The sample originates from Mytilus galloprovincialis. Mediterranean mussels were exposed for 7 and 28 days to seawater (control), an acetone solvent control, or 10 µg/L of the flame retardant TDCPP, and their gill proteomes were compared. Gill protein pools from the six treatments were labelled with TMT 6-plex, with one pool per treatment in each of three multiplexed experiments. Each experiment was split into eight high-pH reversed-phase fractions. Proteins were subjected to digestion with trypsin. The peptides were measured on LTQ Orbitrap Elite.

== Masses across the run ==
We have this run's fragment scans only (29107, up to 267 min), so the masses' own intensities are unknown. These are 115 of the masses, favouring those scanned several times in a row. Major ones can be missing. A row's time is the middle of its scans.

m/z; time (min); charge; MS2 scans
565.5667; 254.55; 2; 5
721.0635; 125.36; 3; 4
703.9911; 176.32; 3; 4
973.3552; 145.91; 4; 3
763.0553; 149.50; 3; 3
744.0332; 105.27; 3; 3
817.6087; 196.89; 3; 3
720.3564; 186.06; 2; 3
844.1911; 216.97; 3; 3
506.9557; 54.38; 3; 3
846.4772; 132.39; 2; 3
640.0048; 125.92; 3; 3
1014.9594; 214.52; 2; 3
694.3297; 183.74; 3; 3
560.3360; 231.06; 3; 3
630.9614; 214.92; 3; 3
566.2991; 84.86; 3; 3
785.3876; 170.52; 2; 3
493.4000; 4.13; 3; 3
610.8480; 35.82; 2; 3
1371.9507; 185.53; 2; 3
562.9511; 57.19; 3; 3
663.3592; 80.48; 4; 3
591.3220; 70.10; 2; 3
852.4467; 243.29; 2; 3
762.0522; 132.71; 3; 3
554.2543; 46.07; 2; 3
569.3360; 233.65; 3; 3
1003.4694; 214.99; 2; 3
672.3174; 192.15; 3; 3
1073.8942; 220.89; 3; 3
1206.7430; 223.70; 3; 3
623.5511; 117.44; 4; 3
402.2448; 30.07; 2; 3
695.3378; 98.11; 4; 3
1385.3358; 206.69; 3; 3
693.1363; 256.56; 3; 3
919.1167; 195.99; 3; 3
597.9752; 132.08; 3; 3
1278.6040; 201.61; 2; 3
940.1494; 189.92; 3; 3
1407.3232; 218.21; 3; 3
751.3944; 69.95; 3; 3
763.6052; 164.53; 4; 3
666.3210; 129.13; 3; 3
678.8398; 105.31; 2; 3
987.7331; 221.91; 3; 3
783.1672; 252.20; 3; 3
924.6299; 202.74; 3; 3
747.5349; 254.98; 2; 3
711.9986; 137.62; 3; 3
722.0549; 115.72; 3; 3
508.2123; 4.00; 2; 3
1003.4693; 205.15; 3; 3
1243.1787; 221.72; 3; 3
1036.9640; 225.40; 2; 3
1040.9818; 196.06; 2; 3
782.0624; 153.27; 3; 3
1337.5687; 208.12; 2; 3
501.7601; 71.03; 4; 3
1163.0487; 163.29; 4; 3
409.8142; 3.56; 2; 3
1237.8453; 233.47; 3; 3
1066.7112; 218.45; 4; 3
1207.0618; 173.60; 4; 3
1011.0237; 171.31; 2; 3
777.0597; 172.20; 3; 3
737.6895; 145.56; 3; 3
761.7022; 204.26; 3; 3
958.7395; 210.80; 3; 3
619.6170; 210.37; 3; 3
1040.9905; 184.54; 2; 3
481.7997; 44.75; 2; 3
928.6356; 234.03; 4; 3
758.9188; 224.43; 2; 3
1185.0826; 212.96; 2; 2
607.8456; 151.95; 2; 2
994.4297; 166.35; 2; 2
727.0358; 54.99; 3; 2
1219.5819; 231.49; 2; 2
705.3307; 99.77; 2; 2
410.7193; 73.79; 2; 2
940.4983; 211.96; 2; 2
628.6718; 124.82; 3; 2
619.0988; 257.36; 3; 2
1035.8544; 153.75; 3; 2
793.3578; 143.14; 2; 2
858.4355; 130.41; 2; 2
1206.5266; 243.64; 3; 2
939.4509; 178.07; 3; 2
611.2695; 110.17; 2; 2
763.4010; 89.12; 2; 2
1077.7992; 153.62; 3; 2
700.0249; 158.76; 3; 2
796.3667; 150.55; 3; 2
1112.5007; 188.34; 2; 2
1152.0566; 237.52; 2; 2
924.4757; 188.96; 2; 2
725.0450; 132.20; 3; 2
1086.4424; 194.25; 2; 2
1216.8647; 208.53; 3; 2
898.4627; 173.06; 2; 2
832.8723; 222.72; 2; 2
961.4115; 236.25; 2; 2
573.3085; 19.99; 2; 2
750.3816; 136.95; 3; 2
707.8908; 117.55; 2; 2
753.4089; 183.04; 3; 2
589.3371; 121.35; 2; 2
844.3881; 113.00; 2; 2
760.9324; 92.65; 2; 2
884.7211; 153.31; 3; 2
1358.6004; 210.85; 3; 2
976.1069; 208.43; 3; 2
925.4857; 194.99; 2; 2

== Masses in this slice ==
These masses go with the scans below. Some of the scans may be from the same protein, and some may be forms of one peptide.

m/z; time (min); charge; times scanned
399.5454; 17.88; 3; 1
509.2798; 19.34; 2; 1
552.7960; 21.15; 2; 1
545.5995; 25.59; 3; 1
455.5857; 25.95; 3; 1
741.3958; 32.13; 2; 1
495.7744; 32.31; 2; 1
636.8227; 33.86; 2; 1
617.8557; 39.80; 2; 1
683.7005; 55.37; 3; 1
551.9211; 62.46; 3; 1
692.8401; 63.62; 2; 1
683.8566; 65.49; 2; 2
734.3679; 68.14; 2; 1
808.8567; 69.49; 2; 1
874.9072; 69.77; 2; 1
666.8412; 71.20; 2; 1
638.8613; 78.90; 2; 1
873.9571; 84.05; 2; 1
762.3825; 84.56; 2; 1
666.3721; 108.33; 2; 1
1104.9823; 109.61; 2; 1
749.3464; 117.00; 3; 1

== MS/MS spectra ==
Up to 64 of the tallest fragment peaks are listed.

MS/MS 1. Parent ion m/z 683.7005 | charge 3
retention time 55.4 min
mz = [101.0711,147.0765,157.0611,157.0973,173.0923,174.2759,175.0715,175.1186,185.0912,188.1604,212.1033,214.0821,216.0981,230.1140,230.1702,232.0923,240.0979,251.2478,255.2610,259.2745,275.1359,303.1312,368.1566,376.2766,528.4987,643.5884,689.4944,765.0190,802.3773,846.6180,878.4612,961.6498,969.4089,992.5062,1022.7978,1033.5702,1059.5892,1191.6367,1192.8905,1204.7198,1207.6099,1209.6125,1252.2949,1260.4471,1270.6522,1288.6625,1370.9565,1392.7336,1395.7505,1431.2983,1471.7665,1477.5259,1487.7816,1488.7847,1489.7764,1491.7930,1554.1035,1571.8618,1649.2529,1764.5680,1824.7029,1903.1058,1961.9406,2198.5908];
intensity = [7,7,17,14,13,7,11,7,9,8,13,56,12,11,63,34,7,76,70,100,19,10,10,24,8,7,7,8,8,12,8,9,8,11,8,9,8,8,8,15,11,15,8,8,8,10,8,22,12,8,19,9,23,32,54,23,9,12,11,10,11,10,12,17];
Suggested sequence: SSGATPSQENEDLK(tmt)K(tmt) (near certain)
Source protein: Ribosome-binding protein 1 (MGAL_10B058790, A0A8B6CZE9)
Ions assigned:
intact tag 230.1702
b3-H2O 214.0821
b3 232.0923
y1 376.2766
a4 275.1359
b2-H2O 157.0611
y6 1204.7198
y3 846.6180
b2 175.0715
b4 303.1312
y4 961.6498
a2 147.0765
immonium Q 101.0711

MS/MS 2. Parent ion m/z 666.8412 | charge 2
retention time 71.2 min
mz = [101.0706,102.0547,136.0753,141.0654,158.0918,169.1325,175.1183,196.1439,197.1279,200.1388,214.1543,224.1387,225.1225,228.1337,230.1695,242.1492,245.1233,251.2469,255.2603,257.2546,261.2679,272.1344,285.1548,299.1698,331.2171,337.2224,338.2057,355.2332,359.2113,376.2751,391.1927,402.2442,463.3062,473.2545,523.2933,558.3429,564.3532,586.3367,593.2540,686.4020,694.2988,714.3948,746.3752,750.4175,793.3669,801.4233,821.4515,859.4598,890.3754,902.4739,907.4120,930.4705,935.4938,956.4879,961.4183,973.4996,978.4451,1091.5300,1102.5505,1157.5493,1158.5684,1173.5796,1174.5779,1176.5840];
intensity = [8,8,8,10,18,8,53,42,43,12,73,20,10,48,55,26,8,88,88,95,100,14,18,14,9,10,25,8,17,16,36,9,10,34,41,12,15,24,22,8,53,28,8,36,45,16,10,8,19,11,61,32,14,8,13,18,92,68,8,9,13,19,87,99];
Suggested sequence: QLLANVTSDESR (near certain)
Source protein: 14-3-3 protein epsilon (MGAL_10B073787, A0A8B6CCD5)
Ions assigned:
y9 978.4451
a2 214.1543
y10 1091.5300
y8 907.4120
y1 175.1183
y6 694.2988
y7 793.3669
y3 391.1927
b2 242.1492
b3-NH3 338.2057
y5 593.2540
b2-H2O 224.1387
y8-NH3 890.3754
y1-NH3 158.0918
internal ANV 285.1548
internal LAN 299.1698
b11 1158.5684
y9-NH3 961.4183
b3-H2O 337.2224
b2-NH3 225.1225
immonium E 102.0547
b3 355.2332
a1 101.0706
y2-NH3 245.1233

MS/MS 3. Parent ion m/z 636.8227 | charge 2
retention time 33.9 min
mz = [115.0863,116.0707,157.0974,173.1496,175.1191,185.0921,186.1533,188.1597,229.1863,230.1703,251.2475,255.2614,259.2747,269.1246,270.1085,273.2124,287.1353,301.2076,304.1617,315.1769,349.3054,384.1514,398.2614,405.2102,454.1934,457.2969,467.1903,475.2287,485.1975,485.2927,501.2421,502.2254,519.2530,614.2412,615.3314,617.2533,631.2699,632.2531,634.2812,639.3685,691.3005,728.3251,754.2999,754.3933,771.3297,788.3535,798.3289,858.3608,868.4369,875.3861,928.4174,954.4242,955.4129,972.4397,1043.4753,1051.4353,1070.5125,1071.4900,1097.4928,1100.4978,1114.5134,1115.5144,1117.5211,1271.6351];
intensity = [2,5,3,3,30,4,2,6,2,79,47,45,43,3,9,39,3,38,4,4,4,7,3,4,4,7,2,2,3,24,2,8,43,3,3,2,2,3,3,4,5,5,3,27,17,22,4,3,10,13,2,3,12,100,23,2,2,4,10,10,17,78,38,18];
Suggested sequence: (tmt)-APSPGDNTER (near certain)
Source protein: Cilia- and flagella-associated protein 299 (MGAL_10B025082, A0A8B6FJS1)
Ions assigned:
y9 972.4397
intact tag 230.1703
y4 519.2530
a1 273.2124
b1 301.2076
y1 175.1191
b6 754.3933
b3 485.2927
y7 788.3535
y7-NH3 771.3297
y8 875.3861
y9-NH3 955.4129
b7 868.4369
internal PGD 270.1085
y4-NH3 502.2254
internal PGDN 384.1514
a3 457.2969
y6 691.3005
b5 639.3685
y3 405.2102
internal PSPGD 454.1934
internal PS 185.0921
y2 304.1617
internal PGDNTE 614.2412
internal PGDNT 485.1975
y9-H2O 954.4242
y2-NH3 287.1353
y8-NH3 858.3608
internal PS-CO 157.0974
b2 398.2614
y5 634.2812
y4-H2O 501.2421
y5-NH3 617.2533

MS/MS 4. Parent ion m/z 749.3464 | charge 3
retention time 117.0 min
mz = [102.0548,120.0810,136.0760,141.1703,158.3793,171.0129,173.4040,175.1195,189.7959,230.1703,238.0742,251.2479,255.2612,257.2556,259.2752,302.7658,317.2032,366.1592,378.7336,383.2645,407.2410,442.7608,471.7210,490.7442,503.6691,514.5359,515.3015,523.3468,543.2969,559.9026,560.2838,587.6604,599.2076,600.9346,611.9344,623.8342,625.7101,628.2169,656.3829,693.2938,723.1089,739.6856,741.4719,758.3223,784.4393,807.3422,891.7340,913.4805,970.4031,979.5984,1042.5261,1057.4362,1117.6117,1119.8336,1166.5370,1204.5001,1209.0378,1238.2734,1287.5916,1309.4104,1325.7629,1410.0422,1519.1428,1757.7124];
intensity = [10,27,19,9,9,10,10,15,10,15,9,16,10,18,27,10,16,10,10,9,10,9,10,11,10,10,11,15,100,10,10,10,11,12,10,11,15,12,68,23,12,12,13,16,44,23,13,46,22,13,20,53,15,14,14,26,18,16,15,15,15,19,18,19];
Suggested sequence: (tmt)-SPELQEEFSYNC(cam)ETQR (near certain)
Source protein: Arfaptin (MGAL_10B009913, A0A8B6EKJ7)
Ions assigned:
b3 543.2969
b4 656.3829
y8 1057.4362
b6 913.4805
b5 784.4393
immonium F 120.0810
y9 1204.5001
y5 693.2938
y6 807.3422
y7 970.4031
b7 1042.5261
immonium Y 136.0760
b1 317.2032
y1 175.1195
intact tag 230.1703
a3 515.3015
immonium E 102.0548

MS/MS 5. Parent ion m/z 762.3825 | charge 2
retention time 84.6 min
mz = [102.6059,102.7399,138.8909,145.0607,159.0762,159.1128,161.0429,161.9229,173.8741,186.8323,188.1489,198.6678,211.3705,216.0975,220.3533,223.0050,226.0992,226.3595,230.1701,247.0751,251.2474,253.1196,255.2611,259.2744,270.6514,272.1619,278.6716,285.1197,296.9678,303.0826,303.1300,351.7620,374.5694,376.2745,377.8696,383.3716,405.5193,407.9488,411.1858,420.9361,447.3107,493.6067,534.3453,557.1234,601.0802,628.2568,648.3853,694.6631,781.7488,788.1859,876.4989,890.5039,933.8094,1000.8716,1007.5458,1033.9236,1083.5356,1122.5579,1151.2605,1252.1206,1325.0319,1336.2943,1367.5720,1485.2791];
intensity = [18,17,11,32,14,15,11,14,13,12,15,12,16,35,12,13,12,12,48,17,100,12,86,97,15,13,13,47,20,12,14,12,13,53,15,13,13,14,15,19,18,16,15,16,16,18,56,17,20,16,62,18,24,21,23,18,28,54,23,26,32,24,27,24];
Suggested sequence: SGASVDMIDNSAK(tmt) (near certain)
Source protein: Uncharacterized protein (MGAL_10B005399, A0A8B6FD06)
Ions assigned:
y6 876.4989
y4 648.3853
y8 1122.5579
y1 376.2745
intact tag 230.1701
b4-H2O 285.1197
b3 216.0975
b2 145.0607
y7 1007.5458
y2 447.3107
y3 534.3453
b4 303.1300

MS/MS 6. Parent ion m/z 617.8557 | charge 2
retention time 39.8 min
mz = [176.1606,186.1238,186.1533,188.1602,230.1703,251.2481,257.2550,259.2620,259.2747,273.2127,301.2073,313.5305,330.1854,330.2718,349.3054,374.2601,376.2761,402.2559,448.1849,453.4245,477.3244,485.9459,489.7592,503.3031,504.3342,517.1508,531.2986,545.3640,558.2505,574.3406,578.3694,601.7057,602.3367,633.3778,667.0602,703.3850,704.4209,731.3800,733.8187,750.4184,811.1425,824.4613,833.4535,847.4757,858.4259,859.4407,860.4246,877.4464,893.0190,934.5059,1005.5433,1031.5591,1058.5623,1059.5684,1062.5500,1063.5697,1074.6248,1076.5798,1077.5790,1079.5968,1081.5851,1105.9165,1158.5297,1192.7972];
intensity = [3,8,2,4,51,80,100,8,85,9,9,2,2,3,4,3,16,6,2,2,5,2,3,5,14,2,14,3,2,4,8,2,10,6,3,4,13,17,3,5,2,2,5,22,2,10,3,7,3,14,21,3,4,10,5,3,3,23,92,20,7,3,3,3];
Suggested sequence: (tmt)-ATEAEQK(tmt) (near certain)
Source protein: Laminin, alpha 3/5 (MGAL_10B077704, A0A8B6G9Q8)
Ions assigned:
intact tag 230.1703
b5 731.3800
y1 376.2761
y6 934.5059
b3 531.2986
y2 504.3342
y4 704.4209
b4 602.3367
b6 859.4407
b1 301.2073
a1 273.2127
y3 633.3778
b2 402.2559
a3 503.3031
y5 833.4535
a4 574.3406
a5 703.3850
a2 374.2601

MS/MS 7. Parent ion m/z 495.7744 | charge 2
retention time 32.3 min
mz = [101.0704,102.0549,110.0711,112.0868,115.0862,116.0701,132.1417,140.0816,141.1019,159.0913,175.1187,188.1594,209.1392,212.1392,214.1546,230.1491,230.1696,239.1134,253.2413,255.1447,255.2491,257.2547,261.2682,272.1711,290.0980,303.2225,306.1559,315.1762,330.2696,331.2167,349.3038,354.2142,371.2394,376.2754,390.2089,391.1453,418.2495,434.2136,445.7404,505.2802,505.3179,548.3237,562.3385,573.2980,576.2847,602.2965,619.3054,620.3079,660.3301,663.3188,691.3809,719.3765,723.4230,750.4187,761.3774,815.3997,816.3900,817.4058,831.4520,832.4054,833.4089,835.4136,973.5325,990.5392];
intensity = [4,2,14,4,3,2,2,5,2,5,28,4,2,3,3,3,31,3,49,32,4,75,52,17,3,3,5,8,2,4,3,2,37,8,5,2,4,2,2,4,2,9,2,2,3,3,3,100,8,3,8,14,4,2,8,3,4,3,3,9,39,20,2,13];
Suggested sequence: (tmt)-TSSDVPR (near certain)
Source protein: DUF19 domain-containing protein (MGAL_10B086064, A0A8B6DBC4)
Ions assigned:
b4 620.3079
y3 371.2394
y2-NH3 255.1447
intact tag 230.1696
y1 175.1187
y2 272.1711
b5 719.3765
precursor 990.5392
y6 660.3301
a5 691.3809
b1 331.2167
immonium R-NH3 112.0868
b2 418.2495
b3 505.2802
a1 303.2225
b4-H2O 602.2965
internal SSD 290.0980
y3-NH3 354.2142
y5 573.2980

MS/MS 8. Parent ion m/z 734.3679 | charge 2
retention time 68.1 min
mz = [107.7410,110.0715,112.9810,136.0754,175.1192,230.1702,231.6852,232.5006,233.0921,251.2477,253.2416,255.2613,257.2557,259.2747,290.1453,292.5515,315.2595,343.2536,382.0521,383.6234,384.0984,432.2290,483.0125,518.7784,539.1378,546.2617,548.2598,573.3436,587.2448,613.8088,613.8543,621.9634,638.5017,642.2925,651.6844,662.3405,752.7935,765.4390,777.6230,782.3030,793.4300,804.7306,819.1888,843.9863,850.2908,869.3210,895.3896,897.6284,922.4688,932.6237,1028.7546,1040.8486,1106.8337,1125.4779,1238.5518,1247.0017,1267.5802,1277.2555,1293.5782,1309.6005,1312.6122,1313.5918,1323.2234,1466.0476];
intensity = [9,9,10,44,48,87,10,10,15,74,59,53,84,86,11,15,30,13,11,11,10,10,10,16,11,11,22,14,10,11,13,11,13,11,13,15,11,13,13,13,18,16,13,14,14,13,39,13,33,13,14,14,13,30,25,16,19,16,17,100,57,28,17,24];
Suggested sequence: (tmt)-ITEGYEQQDR (near certain)
Source protein: CARD domain-containing protein (MGAL_10B080107, A0A8B6H7U0)
Ions assigned:
intact tag 230.1702
y1 175.1192
immonium Y 136.0754
y7 895.3896
b6 922.4688
y9 1125.4779
a1 315.2595
b5 793.4300
b3 573.3436
b1 343.2536
y2 290.1453
y4 546.2617

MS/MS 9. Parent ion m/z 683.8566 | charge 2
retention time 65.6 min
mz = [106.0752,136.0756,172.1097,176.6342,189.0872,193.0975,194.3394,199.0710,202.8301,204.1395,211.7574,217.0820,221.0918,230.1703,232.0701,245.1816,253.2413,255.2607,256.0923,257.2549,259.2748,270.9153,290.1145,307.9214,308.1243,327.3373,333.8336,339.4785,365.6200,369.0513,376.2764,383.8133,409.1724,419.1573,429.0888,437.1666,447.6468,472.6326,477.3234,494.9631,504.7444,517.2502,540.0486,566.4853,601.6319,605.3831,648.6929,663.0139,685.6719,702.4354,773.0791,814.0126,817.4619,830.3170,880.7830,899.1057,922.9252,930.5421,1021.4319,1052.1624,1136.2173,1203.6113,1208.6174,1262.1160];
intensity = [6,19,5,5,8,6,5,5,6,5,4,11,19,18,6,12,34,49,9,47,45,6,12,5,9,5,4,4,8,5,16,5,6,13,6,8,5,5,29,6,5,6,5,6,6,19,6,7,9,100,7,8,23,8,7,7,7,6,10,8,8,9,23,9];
Suggested sequence: YGSEIDPQTK(tmt) (near certain)
Source protein: Ankyrin (MGAL_10B052103, A0A8B6H9A3)
Ions assigned:
y4 702.4354
y2 477.3234
y5 817.4619
immonium Y 136.0756
y3 605.3831
b2 221.0918
intact tag 230.1703
y1 376.2764
b4-H2O 419.1573
b3-H2O 290.1145
b3 308.1243
b4 437.1666
y6 930.5421
a2 193.0975
a4 409.1724

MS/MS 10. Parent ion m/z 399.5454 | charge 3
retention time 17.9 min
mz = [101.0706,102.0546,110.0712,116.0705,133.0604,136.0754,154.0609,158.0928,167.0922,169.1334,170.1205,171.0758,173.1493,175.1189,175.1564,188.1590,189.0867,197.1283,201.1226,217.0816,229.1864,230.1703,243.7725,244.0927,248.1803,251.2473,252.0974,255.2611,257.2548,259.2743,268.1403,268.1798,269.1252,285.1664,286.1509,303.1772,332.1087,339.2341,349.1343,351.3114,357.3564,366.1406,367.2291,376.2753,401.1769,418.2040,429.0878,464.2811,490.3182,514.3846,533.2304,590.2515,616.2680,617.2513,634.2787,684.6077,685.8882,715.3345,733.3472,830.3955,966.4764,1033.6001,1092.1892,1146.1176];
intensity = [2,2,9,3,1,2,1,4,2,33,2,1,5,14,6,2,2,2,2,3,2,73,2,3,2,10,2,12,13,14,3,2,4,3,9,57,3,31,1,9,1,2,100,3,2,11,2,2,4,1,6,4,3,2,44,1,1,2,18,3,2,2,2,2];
Suggested sequence: (tmt)-HPVTDDQR (near certain)
Source protein: Ankyrin (MGAL_10B052103, A0A8B6H9A3)
Ions assigned:
b1 367.2291
intact tag 230.1703
y2 303.1772
y5 634.2787
internal PV-CO 169.1334
a1 339.2341
y6 733.3472
y1 175.1189
y3 418.2040
y2-NH3 286.1509
immonium H 110.0712
y4 533.2304
y1-NH3 158.0928
y7 830.3955
internal TDD 332.1087
internal DQ 244.0927
internal TD 217.0816
y5-H2O 616.2680
y2-H2O 285.1664
y5-NH3 617.2513
internal PV 197.1283
immonium Q 101.0706
b2 464.2811
internal VT 201.1226
y6-H2O 715.3345
internal TD-CO 189.0867
y3-NH3 401.1769

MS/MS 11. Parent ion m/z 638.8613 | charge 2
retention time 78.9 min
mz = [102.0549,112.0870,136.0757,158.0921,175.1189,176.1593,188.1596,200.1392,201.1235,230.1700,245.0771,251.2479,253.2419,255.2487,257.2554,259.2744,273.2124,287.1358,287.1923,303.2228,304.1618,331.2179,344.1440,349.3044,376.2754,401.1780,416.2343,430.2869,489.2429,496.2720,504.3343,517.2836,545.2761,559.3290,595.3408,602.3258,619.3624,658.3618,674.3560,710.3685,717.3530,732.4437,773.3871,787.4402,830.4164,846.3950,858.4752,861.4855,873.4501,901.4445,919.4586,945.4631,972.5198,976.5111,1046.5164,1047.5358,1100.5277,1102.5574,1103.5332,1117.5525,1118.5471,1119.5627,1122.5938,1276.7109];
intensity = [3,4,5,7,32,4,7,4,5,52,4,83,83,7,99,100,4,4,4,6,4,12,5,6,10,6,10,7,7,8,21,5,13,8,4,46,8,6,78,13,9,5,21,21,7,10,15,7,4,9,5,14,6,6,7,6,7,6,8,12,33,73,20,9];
Suggested sequence: (tmt)-ADELDGAK(tmt) (near certain)
Source protein: Spectrin beta chain (MGAL_10B079156, A0A8B6DFL6)
Ions assigned:
intact tag 230.1700
y3 504.3343
b5 773.3871
b3 545.2761
y1 376.2754
b2 416.2343
precursor 1276.7109
b7 901.4445
y4 619.3624
y6 861.4855
b6 830.4164
y2-NH3 430.2869
b4 658.3618
y7 976.5111
a3 517.2836
y5 732.4437
a1 273.2124
a7 873.4501
immonium E 102.0549

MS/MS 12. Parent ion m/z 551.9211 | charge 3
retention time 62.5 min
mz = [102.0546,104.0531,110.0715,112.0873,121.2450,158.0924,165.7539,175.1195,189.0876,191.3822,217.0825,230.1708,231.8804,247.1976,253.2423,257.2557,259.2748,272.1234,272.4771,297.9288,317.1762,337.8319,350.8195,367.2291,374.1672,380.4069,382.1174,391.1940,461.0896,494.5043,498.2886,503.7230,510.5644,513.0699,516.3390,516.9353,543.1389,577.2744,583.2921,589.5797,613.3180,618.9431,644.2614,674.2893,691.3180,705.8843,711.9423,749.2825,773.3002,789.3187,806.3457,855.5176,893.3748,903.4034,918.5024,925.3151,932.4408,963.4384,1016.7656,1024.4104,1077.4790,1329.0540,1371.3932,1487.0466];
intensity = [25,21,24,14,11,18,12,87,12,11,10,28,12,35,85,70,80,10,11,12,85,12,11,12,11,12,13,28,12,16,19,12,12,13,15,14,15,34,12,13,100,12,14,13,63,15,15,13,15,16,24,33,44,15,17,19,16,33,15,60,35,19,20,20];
Suggested sequence: (tmt)-REDMSDNWSER (near certain)
Source protein: Spectrin beta chain (MGAL_10B079156, A0A8B6DFL6)
Ions assigned:
b3-NH3 613.3180
y1 175.1195
y5 691.3180
y8 1024.4104
y7 893.3748
b7 1077.4790
y4 577.2744
b6 963.4384
intact tag 230.1708
y3 391.1940
immonium E 102.0546
y6 806.3457
immonium M 104.0531
b2-NH3 498.2886
y1-NH3 158.0924
y6-NH3 789.3187
immonium R-NH3 112.0873
y5-NH3 674.2893
y3-NH3 374.1672

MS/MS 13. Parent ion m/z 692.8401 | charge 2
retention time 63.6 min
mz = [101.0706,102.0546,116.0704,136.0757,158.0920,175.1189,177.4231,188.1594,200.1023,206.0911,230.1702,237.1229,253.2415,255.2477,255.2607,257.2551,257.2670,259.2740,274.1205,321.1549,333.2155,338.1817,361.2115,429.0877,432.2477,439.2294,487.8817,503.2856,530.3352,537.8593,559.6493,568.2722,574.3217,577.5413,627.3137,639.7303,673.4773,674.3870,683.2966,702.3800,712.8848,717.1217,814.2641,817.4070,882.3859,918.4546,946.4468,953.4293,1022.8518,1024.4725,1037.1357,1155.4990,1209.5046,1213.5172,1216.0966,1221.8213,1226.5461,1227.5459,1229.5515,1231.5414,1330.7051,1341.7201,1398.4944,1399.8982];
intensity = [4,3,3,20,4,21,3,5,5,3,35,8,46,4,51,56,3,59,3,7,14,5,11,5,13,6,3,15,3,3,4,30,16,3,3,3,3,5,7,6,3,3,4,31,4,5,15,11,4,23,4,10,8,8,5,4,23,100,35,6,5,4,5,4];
Suggested sequence: (tmt)-MAAAQDETYR (near certain)
Source protein: Spectrin beta chain (MGAL_10B079156, A0A8B6DFL6)
Ions assigned:
intact tag 230.1702
b6 817.4070
y4 568.2722
y9 1024.4725
y1 175.1189
immonium Y 136.0757
b4 574.3217
b3 503.2856
b7 946.4468
a1 333.2155
b2 432.2477
b1 361.2115
y8 953.4293
y5 683.2966
y2-NH3 321.1549
y3 439.2294
b5 702.3800
a7 918.4546
a5 674.3870
y2 338.1817
y1-NH3 158.0920
immonium Q 101.0706
immonium E 102.0546

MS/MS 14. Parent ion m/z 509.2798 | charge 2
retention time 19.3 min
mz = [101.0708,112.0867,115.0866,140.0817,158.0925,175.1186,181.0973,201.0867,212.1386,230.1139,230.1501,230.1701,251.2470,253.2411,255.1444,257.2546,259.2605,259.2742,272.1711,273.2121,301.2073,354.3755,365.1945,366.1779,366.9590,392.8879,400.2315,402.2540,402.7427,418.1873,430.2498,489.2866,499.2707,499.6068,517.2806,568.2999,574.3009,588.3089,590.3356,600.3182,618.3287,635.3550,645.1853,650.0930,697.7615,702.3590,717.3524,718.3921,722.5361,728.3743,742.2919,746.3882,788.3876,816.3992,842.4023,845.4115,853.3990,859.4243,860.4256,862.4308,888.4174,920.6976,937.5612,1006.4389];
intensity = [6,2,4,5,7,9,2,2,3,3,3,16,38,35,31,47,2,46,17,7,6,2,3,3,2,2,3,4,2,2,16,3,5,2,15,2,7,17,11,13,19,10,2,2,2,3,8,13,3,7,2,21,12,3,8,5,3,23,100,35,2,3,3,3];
Suggested sequence: (tmt)-AESTQPR (near certain)
Source protein: 14-3-3 protein epsilon (MGAL_10B073787, A0A8B6CCD5)
Ions assigned:
y2-NH3 255.1444
b5 746.3882
b4 618.3287
y5 588.3089
y2 272.1711
intact tag 230.1701
b2 430.2498
b3 517.2806
b4-H2O 600.3182
a5 718.3921
a4 590.3356
y1 175.1186
y6 717.3524
y1-NH3 158.0925
b5-H2O 728.3743
a1 273.2121
immonium Q 101.0708
b1 301.2073
b3-H2O 499.2707
a2 402.2540
y3 400.2315
a3 489.2866
immonium R-NH3 112.0867

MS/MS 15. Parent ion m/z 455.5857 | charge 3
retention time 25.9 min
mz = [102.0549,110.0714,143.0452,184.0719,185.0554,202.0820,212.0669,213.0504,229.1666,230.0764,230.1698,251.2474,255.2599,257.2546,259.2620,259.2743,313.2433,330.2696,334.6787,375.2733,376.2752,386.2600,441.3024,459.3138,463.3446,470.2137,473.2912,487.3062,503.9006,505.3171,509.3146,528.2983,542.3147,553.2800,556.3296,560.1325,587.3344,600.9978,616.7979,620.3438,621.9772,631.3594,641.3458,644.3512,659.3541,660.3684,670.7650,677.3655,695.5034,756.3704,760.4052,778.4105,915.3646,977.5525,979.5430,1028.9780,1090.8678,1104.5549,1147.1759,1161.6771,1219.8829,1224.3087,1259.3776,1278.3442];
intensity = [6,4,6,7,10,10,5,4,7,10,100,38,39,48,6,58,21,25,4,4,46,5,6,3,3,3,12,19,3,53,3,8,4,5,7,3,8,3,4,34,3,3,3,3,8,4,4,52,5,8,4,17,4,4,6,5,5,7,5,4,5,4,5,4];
Suggested sequence: (tmt)-ATQGTGDEK(tmt) (very likely)
Source protein: Endonuclease/exonuclease/phosphatase domain-containing protein (MGAL_10B031056, A0A8B6CJ54)
Ions assigned:
intact tag 230.1698
y2 505.3171
y4 677.3655
y1 376.2752
y3 620.3438
y2-H2O 487.3062
y5 778.4105
b4 587.3344
y4-H2O 659.3541
immonium E 102.0549
y5-H2O 760.4052

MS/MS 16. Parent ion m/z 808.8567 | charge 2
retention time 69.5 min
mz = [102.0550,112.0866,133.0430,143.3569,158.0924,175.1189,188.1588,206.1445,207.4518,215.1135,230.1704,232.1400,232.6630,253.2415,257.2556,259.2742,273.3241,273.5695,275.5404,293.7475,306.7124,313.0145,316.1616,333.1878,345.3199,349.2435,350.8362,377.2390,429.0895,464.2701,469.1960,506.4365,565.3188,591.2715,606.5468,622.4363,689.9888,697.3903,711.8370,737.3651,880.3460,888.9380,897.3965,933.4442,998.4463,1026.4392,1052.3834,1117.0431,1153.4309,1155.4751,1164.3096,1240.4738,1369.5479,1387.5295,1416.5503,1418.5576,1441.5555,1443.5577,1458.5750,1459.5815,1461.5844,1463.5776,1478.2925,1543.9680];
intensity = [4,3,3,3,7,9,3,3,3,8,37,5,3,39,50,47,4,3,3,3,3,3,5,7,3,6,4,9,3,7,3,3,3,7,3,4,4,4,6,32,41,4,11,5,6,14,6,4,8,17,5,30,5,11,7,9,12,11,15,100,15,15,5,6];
Suggested sequence: (tmt)-FSTGDC(cam)EEETGR (near certain)
Source protein: Laminin, alpha 3/5 (MGAL_10B077704, A0A8B6G9Q8)
Ions assigned:
y7 880.3460
intact tag 230.1704
b5 737.3651
y11 1240.4738
b8 1155.4751
b7 1026.4392
b6 897.3965
y1 175.1189
b1 377.2390
y10 1153.4309
y2-NH3 215.1135
b2 464.2701
y5 591.2715
y1-NH3 158.0924
y3 333.1878
a7 998.4463
a1 349.2435
y3-NH3 316.1616
y2 232.1400
immonium E 102.0550
immonium R-NH3 112.0866
b3 565.3188
immonium C(cam) 133.0430

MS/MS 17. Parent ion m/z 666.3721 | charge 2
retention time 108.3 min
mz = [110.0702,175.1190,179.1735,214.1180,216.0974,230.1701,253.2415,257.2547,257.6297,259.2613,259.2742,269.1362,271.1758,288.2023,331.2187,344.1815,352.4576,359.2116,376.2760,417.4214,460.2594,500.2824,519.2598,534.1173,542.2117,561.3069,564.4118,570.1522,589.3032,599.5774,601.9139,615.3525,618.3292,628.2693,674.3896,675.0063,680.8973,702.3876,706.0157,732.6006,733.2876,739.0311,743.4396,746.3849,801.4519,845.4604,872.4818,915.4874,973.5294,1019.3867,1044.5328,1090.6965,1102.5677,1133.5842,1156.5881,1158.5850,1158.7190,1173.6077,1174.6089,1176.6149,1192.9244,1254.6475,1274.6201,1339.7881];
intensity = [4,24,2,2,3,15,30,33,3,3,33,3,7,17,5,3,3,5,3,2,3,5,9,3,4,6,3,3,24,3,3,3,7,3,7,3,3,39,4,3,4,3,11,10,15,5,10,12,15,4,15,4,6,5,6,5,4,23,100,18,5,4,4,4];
Suggested sequence: (tmt)-ETELVNELR (near certain)
Source protein: Ribosome-binding protein 1 (MGAL_10B058790, A0A8B6CZE9)
Ions assigned:
b4 702.3876
y1 175.1190
b3 589.3032
y2 288.2023
b5 801.4519
intact tag 230.1701
b7 1044.5328
y8 973.5294
b6 915.4874
y6 743.4396
y7 872.4818
a4 674.3896
y2-NH3 271.1758
a3 561.3069
a1 331.2187
b1 359.2116
internal TEL 344.1815
b2 460.2594

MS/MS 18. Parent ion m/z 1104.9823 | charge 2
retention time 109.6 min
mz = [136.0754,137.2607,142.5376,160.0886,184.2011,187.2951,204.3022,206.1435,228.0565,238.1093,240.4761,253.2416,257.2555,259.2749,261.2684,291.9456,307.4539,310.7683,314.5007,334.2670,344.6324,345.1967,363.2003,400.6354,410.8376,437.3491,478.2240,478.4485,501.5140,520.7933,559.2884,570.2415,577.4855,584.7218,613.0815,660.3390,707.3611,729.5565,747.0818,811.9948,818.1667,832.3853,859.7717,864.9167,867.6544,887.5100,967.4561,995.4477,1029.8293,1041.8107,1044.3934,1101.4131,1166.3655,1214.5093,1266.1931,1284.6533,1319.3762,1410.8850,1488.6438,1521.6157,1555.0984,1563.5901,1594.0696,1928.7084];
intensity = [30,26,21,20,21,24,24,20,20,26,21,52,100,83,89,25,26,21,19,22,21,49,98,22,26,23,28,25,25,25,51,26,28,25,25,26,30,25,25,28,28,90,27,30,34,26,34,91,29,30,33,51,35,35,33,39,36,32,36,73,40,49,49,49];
Suggested sequence: (tmt)-DVDESGYIGC(cam)YQDDSTR (near certain)
Source protein: WSC domain-containing protein (MGAL_10B069425, A0A8B6C054)
Ions assigned:
y3 363.2003
b7 995.4477
b6 832.3853
y13 1521.6157
b3 559.2884
y9 1101.4131
b1 345.1967
b11 1488.6438
y10 1214.5093
a7 967.4561
y8 1044.3934
immonium Y 136.0754
y4 478.2240

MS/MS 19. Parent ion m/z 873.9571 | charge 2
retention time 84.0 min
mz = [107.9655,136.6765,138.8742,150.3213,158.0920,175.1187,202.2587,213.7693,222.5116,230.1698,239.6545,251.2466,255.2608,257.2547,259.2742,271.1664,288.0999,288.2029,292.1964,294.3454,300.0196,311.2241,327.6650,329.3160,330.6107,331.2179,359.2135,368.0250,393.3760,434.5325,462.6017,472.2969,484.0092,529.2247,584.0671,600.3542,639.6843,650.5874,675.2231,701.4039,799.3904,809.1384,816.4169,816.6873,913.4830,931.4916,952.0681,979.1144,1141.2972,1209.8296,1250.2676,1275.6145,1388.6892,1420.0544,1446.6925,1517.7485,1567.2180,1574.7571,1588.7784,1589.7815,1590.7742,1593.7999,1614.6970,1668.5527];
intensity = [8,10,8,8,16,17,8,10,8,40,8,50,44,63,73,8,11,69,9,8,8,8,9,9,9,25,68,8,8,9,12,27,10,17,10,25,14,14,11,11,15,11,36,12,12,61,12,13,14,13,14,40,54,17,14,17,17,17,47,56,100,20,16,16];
Suggested sequence: (tmt)-EIQTTEPTSQDLR (near certain)
Source protein: Uncharacterized protein (MGAL_10B000373, A0A8B6EN21)
Ions assigned:
y2 288.2029
b1 359.2135
b6 931.4916
y12 1388.6892
intact tag 230.1698
y11 1275.6145
y7 816.4169
b2 472.2969
a1 331.2179
b3 600.3542
internal PTSQD 529.2247
y1 175.1187
y1-NH3 158.0920
y7-NH3 799.3904
b6-H2O 913.4830
b4 701.4039

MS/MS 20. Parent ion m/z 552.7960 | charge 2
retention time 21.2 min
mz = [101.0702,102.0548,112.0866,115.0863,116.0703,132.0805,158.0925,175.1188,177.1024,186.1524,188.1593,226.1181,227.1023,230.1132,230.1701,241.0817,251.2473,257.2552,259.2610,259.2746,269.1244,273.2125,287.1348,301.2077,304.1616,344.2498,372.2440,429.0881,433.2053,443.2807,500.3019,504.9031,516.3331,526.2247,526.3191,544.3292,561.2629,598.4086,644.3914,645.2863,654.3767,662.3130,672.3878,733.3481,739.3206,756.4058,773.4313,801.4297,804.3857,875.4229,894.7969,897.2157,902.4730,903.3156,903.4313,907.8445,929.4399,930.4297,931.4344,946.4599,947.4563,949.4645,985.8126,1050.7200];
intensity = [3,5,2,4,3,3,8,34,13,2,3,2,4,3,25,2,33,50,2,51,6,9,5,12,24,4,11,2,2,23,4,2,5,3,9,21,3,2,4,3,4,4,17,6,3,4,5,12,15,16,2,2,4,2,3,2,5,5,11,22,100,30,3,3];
Suggested sequence: (tmt)-AAATQEER (near certain)
Source protein: Spectrin beta chain (MGAL_10B079156, A0A8B6DFL6)
Ions assigned:
y1 175.1188
intact tag 230.1701
y2 304.1616
b3 443.2807
b4 544.3292
b5 672.3878
y7 804.3857
b6 801.4297
b1 301.2077
b2 372.2440
b4-H2O 526.3191
a1 273.2125
y1-NH3 158.0925
y6 733.3481
immonium E 102.0548
y2-NH3 287.1348
a6 773.4313
a4 516.3331
a5 644.3914
a2 344.2498
b5-H2O 654.3767
y5 662.3130
y4 561.2629
y5-NH3 645.2863
immonium Q 101.0702
immonium R-NH3 112.0866
y3 433.2053

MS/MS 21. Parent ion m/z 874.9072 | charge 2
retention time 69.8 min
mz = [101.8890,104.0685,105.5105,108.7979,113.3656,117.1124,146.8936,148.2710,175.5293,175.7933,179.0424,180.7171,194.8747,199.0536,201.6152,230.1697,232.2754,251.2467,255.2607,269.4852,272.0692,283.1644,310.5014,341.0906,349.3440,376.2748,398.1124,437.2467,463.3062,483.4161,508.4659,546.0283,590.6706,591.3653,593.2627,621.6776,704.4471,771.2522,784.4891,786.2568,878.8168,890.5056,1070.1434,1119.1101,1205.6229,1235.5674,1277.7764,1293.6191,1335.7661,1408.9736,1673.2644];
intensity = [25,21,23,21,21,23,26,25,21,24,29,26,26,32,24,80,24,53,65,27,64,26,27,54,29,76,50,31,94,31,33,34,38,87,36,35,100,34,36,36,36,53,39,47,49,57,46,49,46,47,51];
Suggested sequence: unidentified

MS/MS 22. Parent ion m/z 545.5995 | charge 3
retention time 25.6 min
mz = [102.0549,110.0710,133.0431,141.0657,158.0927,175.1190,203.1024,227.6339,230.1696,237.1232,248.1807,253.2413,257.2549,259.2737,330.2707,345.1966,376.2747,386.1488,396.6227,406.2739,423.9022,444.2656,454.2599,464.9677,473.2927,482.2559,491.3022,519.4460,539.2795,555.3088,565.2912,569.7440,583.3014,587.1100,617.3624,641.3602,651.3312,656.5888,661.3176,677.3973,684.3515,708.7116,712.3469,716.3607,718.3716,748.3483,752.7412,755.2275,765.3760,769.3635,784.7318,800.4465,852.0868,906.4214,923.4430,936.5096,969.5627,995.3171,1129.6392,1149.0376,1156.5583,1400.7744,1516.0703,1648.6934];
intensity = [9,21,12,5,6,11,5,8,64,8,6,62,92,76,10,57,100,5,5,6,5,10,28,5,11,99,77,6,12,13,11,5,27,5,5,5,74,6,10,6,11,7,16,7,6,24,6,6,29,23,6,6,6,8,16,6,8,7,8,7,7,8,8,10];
Suggested sequence: (tmt)-DHTEGTNC(cam)DK(tmt) (near certain)
Source protein: Laminin, alpha 3/5 (MGAL_10B077704, A0A8B6G9Q8)
Ions assigned:
y1 376.2747
b2 482.2559
y2 491.3022
y3 651.3312
intact tag 230.1696
b1 345.1966
y4 765.3760
a2 454.2599
b3 583.3014
y4-NH3 748.3483
b5 769.3635
immonium H 110.0710
y6 923.4430
b4 712.3469
a3 555.3088
immonium C(cam) 133.0431
b3-H2O 565.2912
a4 684.3515
y2-H2O 473.2927
immonium E 102.0549
y6-NH3 906.4214

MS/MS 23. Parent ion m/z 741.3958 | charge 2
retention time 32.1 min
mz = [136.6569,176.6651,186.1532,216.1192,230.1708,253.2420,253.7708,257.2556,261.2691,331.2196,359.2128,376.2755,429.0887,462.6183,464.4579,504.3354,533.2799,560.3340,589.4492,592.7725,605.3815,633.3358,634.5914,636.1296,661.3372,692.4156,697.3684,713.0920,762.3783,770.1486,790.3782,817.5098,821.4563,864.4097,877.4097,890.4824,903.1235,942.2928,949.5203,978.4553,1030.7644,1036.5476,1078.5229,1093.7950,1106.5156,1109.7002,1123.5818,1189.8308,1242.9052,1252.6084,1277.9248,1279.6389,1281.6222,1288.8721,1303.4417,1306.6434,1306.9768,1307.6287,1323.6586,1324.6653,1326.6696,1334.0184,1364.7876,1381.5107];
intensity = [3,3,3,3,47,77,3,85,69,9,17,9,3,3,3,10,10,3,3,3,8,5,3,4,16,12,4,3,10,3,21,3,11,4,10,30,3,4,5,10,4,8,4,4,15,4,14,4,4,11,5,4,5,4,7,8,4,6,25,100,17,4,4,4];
Suggested sequence: (tmt)-ESSQESTQK(tmt) (near certain)
Source protein: glutamate synthase (ferredoxin) (MGAL_10B086331, A0A8B6E3G0)
Ions assigned:
intact tag 230.1708
b5 790.3782
b1 359.2128
b4 661.3372
b8 1106.5156
y8 1123.5818
y4 692.4156
y5 821.4563
b6 877.4097
y2 504.3354
b3 533.2799
b7 978.4553
a5 762.3783
a1 331.2196
y1 376.2755
y3 605.3815
y7 1036.5476
y6 949.5203
a8 1078.5229

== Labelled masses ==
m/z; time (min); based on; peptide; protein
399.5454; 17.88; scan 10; (tmt)-HPVTDDQR; Ankyrin (A0A8B6H9A3)
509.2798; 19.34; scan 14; (tmt)-AESTQPR; 14-3-3 protein epsilon (A0A8B6CCD5)
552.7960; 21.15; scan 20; (tmt)-AAATQEER; Spectrin beta chain (A0A8B6DFL6)
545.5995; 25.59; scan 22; (tmt)-DHTEGTNC(cam)DK(tmt); Laminin, alpha 3/5 (A0A8B6G9Q8)
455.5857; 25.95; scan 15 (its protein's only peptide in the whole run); (tmt)-ATQGTGDEK(tmt); Endonuclease/exonuclease/phosphatase domain-containing protein (A0A8B6CJ54) (rests on one peptide)
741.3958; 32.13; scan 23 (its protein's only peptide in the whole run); (tmt)-ESSQESTQK(tmt); glutamate synthase (ferredoxin) (A0A8B6E3G0) (rests on one peptide)
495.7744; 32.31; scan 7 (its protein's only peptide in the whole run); (tmt)-TSSDVPR; DUF19 domain-containing protein (A0A8B6DBC4) (rests on one peptide)
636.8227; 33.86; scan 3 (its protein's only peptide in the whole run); (tmt)-APSPGDNTER; Cilia- and flagella-associated protein 299 (A0A8B6FJS1) (rests on one peptide)
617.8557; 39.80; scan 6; (tmt)-ATEAEQK(tmt); Laminin, alpha 3/5 (A0A8B6G9Q8)
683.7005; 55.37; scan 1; SSGATPSQENEDLK(tmt)K(tmt); Ribosome-binding protein 1 (A0A8B6CZE9)
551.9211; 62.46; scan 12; (tmt)-REDMSDNWSER; Spectrin beta chain (A0A8B6DFL6)
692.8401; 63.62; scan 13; (tmt)-MAAAQDETYR; Spectrin beta chain (A0A8B6DFL6)
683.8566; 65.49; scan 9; YGSEIDPQTK(tmt); Ankyrin (A0A8B6H9A3)
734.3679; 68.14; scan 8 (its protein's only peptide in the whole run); (tmt)-ITEGYEQQDR; CARD domain-containing protein (A0A8B6H7U0) (rests on one peptide)
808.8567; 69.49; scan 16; (tmt)-FSTGDC(cam)EEETGR; Laminin, alpha 3/5 (A0A8B6G9Q8)
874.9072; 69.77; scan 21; no label; -
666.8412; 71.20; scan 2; QLLANVTSDESR; 14-3-3 protein epsilon (A0A8B6CCD5)
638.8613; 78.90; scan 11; (tmt)-ADELDGAK(tmt); Spectrin beta chain (A0A8B6DFL6)
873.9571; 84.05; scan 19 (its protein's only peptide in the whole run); (tmt)-EIQTTEPTSQDLR; Uncharacterized protein (A0A8B6EN21) (rests on one peptide)
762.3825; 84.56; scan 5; SGASVDMIDNSAK(tmt); Uncharacterized protein (A0A8B6FD06)
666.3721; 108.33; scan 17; (tmt)-ETELVNELR; Ribosome-binding protein 1 (A0A8B6CZE9)
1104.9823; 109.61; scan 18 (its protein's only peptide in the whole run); (tmt)-DVDESGYIGC(cam)YQDDSTR; WSC domain-containing protein (A0A8B6C054) (rests on one peptide)
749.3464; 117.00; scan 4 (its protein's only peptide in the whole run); (tmt)-SPELQEEFSYNC(cam)ETQR; Arfaptin (A0A8B6EKJ7) (rests on one peptide)

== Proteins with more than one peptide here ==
- Scans 1 and 17: 2 peptides of Ribosome-binding protein 1 (MGAL_10B058790, A0A8B6CZE9). These scans cover residues 675-683 and 692-706 of its 745 residues.
- Scans 2 and 14: 2 peptides of 14-3-3 protein epsilon (MGAL_10B073787, A0A8B6CCD5). These scans cover residues 77-83 and 112-123 of its 248 residues.
- Scans 6, 16 and 22: 3 peptides of Laminin, alpha 3/5 (MGAL_10B077704, A0A8B6G9Q8). These scans cover residues 386-395, 423-434 and 2578-2584 of its 3651 residues.
- Scans 9 and 10: 2 peptides of Ankyrin (MGAL_10B052103, A0A8B6H9A3). These scans cover residues 675-684 and 870-877 of its 1193 residues.
- Scans 11, 12, 13 and 20: 4 peptides of Spectrin beta chain (MGAL_10B079156, A0A8B6DFL6). These scans cover residues 1294-1303, 2006-2016, 2072-2079 and 2162-2169 of its 2427 residues.